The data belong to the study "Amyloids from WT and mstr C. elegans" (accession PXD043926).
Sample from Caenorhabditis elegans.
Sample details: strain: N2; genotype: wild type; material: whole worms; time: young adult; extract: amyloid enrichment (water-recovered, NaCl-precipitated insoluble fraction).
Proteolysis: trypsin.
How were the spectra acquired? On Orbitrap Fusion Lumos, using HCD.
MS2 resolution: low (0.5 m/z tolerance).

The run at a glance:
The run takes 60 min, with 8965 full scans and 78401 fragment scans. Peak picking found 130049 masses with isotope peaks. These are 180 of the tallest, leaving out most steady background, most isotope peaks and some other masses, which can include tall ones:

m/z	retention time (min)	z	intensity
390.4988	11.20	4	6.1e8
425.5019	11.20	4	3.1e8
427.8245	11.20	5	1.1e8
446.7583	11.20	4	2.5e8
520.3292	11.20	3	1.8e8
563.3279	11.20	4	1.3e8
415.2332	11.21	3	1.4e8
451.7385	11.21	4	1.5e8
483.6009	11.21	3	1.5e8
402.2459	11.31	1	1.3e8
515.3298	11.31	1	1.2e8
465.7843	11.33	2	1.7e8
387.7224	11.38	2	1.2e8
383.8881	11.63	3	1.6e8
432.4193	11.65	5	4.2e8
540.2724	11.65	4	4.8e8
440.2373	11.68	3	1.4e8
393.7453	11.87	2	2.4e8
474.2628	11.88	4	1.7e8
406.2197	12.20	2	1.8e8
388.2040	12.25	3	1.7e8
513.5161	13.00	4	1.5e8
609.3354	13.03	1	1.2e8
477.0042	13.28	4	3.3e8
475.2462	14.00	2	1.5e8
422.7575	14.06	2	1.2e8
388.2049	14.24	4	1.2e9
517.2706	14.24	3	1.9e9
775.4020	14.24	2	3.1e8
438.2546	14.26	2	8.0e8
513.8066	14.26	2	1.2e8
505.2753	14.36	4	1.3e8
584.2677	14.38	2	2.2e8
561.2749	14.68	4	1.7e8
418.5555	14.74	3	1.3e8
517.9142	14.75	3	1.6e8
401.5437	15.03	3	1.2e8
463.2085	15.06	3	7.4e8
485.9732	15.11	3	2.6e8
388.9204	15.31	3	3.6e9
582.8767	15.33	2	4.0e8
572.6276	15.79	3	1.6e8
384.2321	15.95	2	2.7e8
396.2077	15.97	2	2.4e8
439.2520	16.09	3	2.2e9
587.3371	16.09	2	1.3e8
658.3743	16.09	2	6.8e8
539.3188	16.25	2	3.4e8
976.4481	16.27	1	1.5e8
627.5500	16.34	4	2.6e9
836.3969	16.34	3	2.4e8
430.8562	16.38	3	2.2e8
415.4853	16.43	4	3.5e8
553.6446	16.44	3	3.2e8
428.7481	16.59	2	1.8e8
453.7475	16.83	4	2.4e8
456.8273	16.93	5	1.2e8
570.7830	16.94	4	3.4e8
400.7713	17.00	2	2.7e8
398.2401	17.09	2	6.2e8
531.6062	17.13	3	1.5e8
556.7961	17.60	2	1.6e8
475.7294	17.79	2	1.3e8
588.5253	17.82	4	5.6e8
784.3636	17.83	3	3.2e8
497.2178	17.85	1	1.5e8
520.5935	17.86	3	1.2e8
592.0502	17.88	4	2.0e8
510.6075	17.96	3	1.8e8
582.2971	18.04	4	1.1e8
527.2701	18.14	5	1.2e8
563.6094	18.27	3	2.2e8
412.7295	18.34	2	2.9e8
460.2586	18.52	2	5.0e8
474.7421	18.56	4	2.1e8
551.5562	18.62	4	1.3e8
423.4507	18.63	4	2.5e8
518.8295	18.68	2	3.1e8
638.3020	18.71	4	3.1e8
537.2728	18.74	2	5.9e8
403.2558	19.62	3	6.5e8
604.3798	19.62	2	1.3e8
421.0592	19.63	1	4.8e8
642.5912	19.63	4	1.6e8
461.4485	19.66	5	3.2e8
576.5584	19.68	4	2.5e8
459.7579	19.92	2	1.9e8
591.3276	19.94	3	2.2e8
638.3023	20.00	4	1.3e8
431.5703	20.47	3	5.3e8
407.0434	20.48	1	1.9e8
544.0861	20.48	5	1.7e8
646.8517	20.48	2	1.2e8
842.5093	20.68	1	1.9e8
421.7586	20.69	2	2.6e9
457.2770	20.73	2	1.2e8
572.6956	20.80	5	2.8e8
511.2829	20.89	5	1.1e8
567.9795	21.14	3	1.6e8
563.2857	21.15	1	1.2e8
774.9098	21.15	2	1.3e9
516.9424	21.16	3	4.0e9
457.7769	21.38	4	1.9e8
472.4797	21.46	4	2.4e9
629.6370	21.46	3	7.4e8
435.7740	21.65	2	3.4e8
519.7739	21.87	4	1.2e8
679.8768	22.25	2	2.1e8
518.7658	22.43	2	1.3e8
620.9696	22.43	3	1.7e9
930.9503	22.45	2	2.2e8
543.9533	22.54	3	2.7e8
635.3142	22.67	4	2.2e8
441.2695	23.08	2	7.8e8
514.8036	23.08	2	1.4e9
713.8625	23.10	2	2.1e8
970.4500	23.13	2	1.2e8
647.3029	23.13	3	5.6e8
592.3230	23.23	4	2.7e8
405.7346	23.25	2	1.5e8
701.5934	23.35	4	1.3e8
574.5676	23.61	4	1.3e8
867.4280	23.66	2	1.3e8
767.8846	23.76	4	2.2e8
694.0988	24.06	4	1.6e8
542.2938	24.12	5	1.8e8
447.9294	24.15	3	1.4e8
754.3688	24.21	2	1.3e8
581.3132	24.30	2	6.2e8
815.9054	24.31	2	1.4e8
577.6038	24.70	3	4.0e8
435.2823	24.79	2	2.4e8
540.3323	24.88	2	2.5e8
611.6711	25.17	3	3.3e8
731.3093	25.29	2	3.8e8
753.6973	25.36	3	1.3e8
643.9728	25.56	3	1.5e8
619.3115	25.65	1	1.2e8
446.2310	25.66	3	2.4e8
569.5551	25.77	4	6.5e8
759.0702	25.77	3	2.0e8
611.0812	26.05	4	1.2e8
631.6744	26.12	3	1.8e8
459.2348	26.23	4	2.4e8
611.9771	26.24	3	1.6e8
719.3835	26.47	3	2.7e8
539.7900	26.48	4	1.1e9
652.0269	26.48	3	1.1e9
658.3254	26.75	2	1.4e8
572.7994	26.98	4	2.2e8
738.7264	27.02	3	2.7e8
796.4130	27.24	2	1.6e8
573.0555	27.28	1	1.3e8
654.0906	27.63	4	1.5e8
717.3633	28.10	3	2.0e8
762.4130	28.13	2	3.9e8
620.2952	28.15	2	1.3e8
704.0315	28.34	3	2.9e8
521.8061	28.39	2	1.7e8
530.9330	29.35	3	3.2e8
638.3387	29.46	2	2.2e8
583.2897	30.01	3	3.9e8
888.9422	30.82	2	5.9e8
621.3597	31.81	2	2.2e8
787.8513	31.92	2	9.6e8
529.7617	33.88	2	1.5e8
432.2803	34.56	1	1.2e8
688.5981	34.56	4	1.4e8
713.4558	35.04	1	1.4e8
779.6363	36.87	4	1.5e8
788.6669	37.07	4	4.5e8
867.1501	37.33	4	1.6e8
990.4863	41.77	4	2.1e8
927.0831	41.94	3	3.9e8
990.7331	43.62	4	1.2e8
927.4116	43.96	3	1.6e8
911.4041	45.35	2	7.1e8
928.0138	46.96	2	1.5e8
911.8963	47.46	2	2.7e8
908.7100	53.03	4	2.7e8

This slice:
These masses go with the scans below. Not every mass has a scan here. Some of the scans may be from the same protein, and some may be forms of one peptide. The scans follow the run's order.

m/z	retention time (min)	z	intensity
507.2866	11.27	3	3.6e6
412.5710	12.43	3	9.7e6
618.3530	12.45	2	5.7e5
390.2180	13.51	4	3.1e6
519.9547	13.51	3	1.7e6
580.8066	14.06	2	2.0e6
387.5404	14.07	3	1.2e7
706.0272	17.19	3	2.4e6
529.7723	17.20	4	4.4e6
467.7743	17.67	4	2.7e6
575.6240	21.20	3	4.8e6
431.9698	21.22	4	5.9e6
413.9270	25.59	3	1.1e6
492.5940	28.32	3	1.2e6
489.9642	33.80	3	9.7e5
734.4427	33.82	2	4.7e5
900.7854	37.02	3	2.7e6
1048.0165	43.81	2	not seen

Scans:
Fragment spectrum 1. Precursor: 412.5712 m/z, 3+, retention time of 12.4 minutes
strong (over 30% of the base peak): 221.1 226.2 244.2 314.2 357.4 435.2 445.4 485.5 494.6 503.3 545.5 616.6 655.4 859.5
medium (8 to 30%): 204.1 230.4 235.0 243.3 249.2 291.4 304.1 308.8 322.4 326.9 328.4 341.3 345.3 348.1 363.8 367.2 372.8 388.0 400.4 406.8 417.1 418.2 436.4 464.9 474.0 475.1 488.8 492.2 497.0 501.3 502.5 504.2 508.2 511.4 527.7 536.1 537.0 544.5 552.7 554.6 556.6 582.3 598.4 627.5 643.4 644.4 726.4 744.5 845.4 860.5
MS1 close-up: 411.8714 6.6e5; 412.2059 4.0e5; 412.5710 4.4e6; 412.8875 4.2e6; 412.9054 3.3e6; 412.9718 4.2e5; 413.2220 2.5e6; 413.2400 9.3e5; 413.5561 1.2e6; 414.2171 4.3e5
Ion assignments:
mz,ion
221.1,a2
226.2,y2-H2O
244.2,y2
322.4,y6 2+
357.4,y3
372.8,y7 2+
406.8,precursor-H2O 3+
485.5,y4 or y9-H2O 2+
492.2,b4
494.6,y9 2+
497.0,b9 2+
545.5,b10 2+
643.4,y6
744.5,y7
859.5,y8
860.5,y8 iso1
Matches:
  FTKDTSAKLPK (prob. 0.99)

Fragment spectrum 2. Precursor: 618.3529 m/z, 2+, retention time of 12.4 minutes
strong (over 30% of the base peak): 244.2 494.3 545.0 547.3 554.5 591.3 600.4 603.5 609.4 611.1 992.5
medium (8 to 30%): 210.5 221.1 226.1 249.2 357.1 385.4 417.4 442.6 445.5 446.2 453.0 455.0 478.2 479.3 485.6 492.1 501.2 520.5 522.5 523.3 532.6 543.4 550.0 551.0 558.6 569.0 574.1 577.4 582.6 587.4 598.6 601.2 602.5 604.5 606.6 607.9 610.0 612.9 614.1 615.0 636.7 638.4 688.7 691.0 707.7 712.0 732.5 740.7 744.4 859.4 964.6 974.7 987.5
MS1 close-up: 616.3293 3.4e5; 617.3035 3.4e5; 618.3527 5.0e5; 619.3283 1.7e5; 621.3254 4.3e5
The same neutral mass as scan 1, in a different charge state and at about the same time. Recurring here: scan 1's b4, y2, y3, y7, y8 and y9 2+.
Ion assignments:
mz,ion
221.1,a2
226.1,y2-H2O
244.2,y2
249.2,b2
357.1,y3
492.1,b4
494.3,y9 2+
545.0,y10 2+
609.4,precursor-H2O 2+
744.4,y7
859.4,y8
987.5,y9
992.5,b9
Matches:
  FTKDTSAKLPK (prob. 0.99)

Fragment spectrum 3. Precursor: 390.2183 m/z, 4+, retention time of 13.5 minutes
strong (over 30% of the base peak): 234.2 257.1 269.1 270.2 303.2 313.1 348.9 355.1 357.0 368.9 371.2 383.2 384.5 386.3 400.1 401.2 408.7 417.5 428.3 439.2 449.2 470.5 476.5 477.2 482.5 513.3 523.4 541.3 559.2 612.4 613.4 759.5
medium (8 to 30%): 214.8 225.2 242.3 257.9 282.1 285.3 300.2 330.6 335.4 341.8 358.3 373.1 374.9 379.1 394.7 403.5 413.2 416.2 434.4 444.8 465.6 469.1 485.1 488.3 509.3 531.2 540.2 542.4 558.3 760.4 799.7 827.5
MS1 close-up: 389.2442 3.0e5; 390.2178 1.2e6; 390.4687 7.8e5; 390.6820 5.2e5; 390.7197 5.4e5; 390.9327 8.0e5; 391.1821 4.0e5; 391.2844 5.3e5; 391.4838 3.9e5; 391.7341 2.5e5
Ion assignments:
mz,ion
214.8,y4 2+
234.2,y2
242.3,b2
371.2,y3
400.1,b7 2+
428.3,y4
444.8,y8 2+
482.5,y13 3+
509.3,b9 2+
513.3,b4
523.4,y10 2+
541.3,y5
542.4,y5 iso1
612.4,y6
613.4,y6 iso1
759.5,y7
760.4,y7 iso1
Matches:
  LQRN[Deamidated]GTKFALGHSK (prob. 0.90)

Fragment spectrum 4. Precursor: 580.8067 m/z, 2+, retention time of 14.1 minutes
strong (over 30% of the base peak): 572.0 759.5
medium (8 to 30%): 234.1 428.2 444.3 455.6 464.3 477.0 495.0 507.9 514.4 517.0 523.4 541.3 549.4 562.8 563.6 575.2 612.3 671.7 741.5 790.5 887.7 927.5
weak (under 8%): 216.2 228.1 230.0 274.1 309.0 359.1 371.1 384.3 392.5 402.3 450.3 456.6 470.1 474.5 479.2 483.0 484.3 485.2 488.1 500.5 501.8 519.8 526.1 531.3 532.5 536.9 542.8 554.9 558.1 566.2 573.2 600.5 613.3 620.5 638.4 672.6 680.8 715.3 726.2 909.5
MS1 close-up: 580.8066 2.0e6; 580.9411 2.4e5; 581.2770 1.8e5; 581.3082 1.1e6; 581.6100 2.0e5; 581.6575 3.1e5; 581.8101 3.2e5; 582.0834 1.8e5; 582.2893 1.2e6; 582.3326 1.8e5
Compared with scan 3, this peptide measures about 397.25 Da lighter. Shared peaks include that scan's y2, y3, y4, y5, y6, y7 and y8 2+.
Ion assignments:
mz,ion
216.2,y2-H2O
234.1,y2
274.1,b3
371.1,y3
384.3,b4-H2O
402.3,b4
428.2,y4
444.3,y8 2+
464.3,b9 2+
495.0,y9 2+
507.9,b10 2+
523.4,y10 2+ or y5-H2O
531.3,b5-H2O
541.3,y5
549.4,b5
572.0,precursor-H2O 2+
612.3,y6
613.3,y6 iso1
620.5,b6
741.5,y7-H2O
759.5,y7
790.5,b8
887.7,y8
909.5,b9-H2O
927.5,b9
Matches:
  N[Deamidated]GTKFALGHSK (prob. 0.99)

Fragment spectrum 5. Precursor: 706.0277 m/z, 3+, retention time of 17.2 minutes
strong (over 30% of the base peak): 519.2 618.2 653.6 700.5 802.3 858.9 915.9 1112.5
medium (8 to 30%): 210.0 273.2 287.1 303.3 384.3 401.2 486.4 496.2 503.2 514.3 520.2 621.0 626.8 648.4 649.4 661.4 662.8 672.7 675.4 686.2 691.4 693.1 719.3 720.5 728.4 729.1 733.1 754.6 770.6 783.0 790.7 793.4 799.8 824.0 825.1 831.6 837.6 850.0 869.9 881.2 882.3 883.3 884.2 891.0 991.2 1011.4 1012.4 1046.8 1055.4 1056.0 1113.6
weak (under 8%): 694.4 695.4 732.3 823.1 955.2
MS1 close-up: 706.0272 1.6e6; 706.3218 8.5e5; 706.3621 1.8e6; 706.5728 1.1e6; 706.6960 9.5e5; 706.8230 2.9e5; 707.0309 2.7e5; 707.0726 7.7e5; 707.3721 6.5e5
Ion assignments:
mz,ion
287.1,b3
303.3,y2
401.2,b4
514.3,b5
519.2,y4
520.2,y4 iso1
618.2,y5
621.0,y10 2+
653.6,y17 3+
661.4,b6
672.7,y18 3+
693.1,y12 2+
719.3,y6
728.4,y13 2+
732.3,b7
802.3,y14 2+
882.3,y7
883.3,y7 iso1
915.9,y16 2+
1011.4,y8
1012.4,y8 iso1
1112.5,y9
1113.6,y9 iso1
Matches:
  TGKNIFASGKTEYTVSEQR (prob. 0.99)

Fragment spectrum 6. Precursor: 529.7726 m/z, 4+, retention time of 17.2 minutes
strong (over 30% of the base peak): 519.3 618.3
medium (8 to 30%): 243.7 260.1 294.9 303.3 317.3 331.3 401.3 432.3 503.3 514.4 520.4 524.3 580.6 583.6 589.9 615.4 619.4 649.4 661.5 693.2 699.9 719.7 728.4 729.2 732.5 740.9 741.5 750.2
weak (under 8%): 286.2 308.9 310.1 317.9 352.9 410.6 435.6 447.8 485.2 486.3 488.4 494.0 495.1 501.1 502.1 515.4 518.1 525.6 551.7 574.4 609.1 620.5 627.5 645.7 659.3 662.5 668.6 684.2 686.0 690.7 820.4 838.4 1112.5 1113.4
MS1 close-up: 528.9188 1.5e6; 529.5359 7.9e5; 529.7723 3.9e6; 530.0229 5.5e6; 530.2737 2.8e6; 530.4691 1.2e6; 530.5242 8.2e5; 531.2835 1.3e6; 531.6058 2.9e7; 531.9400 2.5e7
The same neutral mass as scan 5, in a different charge state and at about the same time. The peaks in common include that scan's b5, b6, b7, y2, y4, y9, y12 2+ and y13 2+.
Ion assignments:
mz,ion
286.2,y2-NH3
303.3,y2
331.3,b6 2+
401.3,b4
432.3,y3
503.3,b10 2+
514.4,b5
515.4,b5 iso1
519.3,y4
520.4,y4 iso1
618.3,y5 or b12 2+
649.4,y11 2+
661.5,b6
693.2,y12 2+
728.4,y13 2+
732.5,b7
750.2,b14 2+
1112.5,y9
Matches:
  TGKNIFASGKTEYTVSEQR (prob. 0.99)

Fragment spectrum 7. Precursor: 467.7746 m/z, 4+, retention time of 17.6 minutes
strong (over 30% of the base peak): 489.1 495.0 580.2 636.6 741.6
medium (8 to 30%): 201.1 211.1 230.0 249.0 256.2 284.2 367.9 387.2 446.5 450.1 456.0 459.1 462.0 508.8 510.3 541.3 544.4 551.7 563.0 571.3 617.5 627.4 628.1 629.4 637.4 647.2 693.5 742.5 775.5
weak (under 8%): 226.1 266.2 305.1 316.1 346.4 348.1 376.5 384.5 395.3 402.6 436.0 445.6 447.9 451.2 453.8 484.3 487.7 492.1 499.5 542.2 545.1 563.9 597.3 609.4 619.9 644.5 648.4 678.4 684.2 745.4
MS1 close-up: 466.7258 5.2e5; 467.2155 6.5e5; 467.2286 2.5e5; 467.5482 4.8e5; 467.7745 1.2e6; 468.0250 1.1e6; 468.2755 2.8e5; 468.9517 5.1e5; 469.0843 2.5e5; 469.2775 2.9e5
Ion assignments:
mz,ion
201.1,b2
266.2,y2-H2O
284.2,y2
316.1,b3
387.2,b4
484.3,b5
495.0,y13 3+
508.8,y8 2+
510.3,y4
544.4,y9 2+
580.2,y10 2+
597.3,b6
629.4,y5-H2O
636.6,y11 2+
647.2,y5
648.4,y5 iso1
741.6,y13 2+
775.5,y6
Matches:
  TVDAPILAAIKKHPEHK (prob. 0.99)

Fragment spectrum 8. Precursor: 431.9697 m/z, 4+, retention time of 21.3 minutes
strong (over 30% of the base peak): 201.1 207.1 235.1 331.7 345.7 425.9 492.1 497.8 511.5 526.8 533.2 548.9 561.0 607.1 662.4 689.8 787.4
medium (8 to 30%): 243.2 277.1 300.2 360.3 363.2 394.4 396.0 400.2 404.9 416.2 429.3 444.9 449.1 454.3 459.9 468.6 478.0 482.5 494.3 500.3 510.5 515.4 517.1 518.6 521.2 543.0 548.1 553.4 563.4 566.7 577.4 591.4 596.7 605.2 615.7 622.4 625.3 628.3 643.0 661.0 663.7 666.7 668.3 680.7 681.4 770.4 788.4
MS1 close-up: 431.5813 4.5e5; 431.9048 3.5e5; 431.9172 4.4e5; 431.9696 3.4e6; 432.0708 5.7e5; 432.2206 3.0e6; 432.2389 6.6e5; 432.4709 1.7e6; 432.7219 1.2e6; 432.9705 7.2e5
Ion assignments:
mz,ion
207.1,a2
235.1,b2
277.1,y2-NH3 or y4 2+
345.7,y5 2+
497.8,y12 3+
518.6,b9 2+
526.8,y13 3+
533.2,b5
553.4,y4
596.7,y9 2+
661.0,y10 2+
787.4,y6
788.4,y6 iso1
Matches:
  FSLGKNQYPHKMQF (prob. 0.99)

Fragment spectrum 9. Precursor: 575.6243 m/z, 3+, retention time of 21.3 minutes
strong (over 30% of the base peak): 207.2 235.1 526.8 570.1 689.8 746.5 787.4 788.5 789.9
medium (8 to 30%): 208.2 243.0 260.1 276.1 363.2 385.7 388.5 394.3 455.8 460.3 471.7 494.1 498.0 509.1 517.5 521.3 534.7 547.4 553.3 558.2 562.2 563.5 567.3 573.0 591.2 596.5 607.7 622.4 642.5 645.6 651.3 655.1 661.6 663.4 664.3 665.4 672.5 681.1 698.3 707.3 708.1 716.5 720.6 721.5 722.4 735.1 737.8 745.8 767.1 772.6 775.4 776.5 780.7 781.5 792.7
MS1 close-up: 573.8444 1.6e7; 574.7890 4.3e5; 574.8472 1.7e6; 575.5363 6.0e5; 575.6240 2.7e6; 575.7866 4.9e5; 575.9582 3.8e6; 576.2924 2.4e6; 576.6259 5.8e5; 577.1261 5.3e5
Same neutral mass as scan 8, in a different charge state and at about the same time. Shared peaks include that scan's b2, y4, y6 and y13 3+.
Ion assignments:
mz,ion
207.2,a2
235.1,b2
388.5,b7 2+
526.8,y13 3+
553.3,y4
689.8,y11 2+
716.5,b12 2+
745.8,y12 2+
775.4,b7
776.5,b7 iso1
780.7,b13 2+ or y13-H2O 2+
787.4,y6
788.5,y6 iso1
Matches:
  FSLGKNQYPHKMQF (prob. 0.99)

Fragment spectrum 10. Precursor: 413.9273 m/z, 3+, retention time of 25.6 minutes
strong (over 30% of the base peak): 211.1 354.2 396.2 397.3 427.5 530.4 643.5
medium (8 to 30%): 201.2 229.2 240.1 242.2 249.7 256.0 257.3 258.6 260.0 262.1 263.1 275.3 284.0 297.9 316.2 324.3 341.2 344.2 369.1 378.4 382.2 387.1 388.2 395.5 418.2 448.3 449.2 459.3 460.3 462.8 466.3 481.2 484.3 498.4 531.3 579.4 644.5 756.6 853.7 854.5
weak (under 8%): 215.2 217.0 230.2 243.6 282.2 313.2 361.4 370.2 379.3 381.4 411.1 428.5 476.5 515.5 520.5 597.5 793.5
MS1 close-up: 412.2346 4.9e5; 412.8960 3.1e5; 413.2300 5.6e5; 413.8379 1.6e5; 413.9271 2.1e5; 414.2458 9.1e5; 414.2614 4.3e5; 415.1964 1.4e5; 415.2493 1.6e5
Relative to scan 7, this peptide measures about 628.31 Da lighter. The peaks in common include that scan's b2, b3, b4, b5 and b6. Moved by the same mass, divided by the ion's charge: that scan's y13 2+ to 427.5 (y8 2+ here).
Ion assignments:
mz,ion
201.2,b2
257.3,y2-H2O
275.3,y2
316.2,b3
382.2,b8-H2O 2+
387.1,b4
427.5,y8 2+
459.3,y4
460.3,y4 iso1
462.8,y9 2+
466.3,b5-H2O
484.3,b5
520.5,y10 2+
530.4,y5
531.3,y5 iso1
597.5,b6
643.5,y6
644.5,y6 iso1
756.6,y7
853.7,y8
854.5,y8 iso1
Matches:
  TVDAPILAAIKK (prob. 0.99)

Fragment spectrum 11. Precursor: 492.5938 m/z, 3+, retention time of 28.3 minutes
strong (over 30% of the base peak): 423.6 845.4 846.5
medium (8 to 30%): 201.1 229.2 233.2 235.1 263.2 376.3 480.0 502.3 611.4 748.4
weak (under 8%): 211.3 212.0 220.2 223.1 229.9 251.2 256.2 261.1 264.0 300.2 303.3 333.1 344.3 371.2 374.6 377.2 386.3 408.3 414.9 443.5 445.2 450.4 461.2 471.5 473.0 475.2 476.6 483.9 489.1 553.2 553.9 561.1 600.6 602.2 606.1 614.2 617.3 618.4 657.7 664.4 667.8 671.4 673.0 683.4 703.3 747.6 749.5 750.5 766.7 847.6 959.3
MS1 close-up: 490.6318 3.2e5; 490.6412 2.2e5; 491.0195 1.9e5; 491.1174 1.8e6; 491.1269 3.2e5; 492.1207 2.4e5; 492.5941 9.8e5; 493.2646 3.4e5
Ion assignments:
mz,ion
256.2,b3
303.3,y2
371.2,b4
423.6,y7 2+
480.0,y8 2+
502.3,y4
617.3,y5
748.4,y6
749.5,y6 iso1
845.4,y7
Matches:
  AALDFLPMDQAKR (prob. 0.99)

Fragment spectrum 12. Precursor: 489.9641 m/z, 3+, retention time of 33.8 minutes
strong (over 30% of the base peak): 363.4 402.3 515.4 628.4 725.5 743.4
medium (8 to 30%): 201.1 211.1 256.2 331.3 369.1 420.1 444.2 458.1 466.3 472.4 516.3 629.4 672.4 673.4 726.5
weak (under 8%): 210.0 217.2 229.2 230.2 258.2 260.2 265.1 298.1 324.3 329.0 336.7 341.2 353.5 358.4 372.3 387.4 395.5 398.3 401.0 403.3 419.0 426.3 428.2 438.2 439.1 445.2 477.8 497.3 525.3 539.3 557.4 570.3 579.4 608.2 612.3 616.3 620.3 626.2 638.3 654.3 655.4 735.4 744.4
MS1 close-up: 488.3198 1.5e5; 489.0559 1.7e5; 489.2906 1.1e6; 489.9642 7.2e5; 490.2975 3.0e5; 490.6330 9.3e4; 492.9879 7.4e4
Ion assignments:
mz,ion
201.1,a2
211.1,b2-H2O
229.2,b2
260.2,y2
331.3,y3
363.4,y7 2+
372.3,b7 2+
402.3,y4
403.3,y4 iso1
515.4,y5
516.3,y5 iso1
539.3,b5-H2O
557.4,b5
628.4,y6
629.4,y6 iso1
654.3,b6-H2O
672.4,b6
673.4,b6 iso1
725.5,y7
726.5,y7 iso1
743.4,b7
744.4,b7 iso1
Matches:
  DIKTVDAPILAAIK (prob. 0.99)

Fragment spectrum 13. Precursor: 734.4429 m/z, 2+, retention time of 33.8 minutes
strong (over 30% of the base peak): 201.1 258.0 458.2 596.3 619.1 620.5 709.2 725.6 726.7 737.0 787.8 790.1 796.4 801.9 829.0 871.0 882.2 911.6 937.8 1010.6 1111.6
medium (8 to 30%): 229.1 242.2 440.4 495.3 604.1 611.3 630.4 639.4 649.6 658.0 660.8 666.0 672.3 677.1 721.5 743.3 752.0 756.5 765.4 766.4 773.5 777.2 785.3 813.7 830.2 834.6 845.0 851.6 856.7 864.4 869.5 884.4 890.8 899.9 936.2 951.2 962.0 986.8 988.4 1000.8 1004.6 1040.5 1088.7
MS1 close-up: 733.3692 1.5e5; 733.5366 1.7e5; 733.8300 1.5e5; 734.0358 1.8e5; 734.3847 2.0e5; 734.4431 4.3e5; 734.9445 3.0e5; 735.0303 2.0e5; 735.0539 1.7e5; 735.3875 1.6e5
Same neutral mass as scan 12, at another charge and at about the same time. The peaks in common include scan 12's b2, b6 and b7.
Ion assignments:
mz,ion
201.1,a2
229.1,b2
242.2,y2-H2O
458.2,b4
611.3,y6-NH3 or y12-H2O 2+
620.5,y12 2+
672.3,b6
677.1,y13 2+
743.3,b7
796.4,y8
911.6,y9
1010.6,y10
1111.6,y11
Matches:
  DIKTVDAPILAAIK (prob. 0.99)

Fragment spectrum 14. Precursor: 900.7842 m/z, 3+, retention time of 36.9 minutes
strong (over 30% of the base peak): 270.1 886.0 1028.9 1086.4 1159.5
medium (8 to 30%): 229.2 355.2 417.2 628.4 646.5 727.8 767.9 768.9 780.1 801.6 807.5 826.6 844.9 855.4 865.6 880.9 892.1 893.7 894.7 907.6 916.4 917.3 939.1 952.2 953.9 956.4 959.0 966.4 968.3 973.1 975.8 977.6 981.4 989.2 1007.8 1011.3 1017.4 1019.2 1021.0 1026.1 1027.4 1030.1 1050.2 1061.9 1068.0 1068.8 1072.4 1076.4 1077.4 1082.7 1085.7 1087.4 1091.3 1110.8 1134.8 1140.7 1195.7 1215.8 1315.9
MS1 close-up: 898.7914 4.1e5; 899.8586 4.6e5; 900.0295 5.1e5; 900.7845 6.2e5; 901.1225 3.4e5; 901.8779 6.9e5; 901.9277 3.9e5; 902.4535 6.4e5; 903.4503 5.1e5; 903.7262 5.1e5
Ion assignments:
mz,ion
270.1,b3
807.5,y7-H2O
880.9,b16 2+
894.7,precursor-H2O 3+
981.4,b18 2+
1028.9,y18 2+
1085.7,y19 2+
1159.5,y20 2+
1215.8,y21 2+
Matches:
  VGIIFNPESVEKAC[Carbamidomethyl]ESNSISSYIR picked at isotope +1 (prob. 0.35)

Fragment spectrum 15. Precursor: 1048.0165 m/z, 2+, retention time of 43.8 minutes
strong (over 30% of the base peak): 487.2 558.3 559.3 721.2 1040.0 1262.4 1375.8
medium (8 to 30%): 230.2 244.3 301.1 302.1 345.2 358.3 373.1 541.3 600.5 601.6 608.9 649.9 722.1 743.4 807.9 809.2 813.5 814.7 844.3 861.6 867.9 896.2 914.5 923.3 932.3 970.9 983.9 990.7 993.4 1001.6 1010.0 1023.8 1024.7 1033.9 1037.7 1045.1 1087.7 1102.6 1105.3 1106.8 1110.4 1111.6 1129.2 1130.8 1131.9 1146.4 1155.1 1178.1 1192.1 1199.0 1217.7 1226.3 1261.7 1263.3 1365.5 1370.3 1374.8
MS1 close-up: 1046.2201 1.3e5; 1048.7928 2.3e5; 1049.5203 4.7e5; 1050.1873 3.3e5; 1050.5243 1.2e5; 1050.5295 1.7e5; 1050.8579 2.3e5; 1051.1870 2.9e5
Ion assignments:
mz,ion
345.2,a3
373.1,b3
487.2,b4
541.3,b5-NH3
558.3,b5
559.3,b5 iso1
600.5,y5
721.2,b6
813.5,y8
914.5,y9
932.3,b8-NH3
1040.0,precursor-NH3 2+
1261.7,y12
1374.8,y13
Matches:
  [Acetyl]-SGWNAYIDTMTAAAPSIKR (prob. 0.99)

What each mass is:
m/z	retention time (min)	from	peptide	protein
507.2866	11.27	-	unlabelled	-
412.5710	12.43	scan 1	FTKDTSAKLPK	rpl-6
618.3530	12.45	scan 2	FTKDTSAKLPK	rpl-6
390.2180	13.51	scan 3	LQRN[Deamidated]GTKFALGHSK	rpl-6
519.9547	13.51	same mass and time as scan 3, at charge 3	LQRN[Deamidated]GTKFALGHSK	rpl-6
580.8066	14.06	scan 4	N[Deamidated]GTKFALGHSK	rpl-6
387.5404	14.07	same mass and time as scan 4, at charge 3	N[Deamidated]GTKFALGHSK	rpl-6
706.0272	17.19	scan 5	TGKNIFASGKTEYTVSEQR	rpl-6
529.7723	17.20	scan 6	TGKNIFASGKTEYTVSEQR	rpl-6
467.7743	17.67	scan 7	TVDAPILAAIKKHPEHK	rpl-6
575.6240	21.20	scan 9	FSLGKNQYPHKMQF	rpl-6
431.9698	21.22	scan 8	FSLGKNQYPHKMQF	rpl-6
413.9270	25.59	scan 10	TVDAPILAAIKK	rpl-6
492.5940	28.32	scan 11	AALDFLPMDQAKR	uggt-1
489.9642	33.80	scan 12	DIKTVDAPILAAIK	rpl-6
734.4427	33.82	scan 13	DIKTVDAPILAAIK	rpl-6
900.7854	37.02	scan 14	VGIIFNPESVEKAC[Carbamidomethyl]ESNSISSYIR picked at isotope +1 (only a guess)	uggt-1, if the peptide is right
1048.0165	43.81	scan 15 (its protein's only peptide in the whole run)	[Acetyl]-SGWNAYIDTMTAAAPSIKR	pfn-1 (rests on one peptide)

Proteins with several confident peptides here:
- Scans 1, 2, 3, 4, 5, 6, 7, 8, 9, 10, 12 and 13: 8 peptides of Large ribosomal subunit protein eL6 (rpl-6, P47991). These scans cover residues 39-63, 154-172, 175-194 and 204-217 of its 217 residues.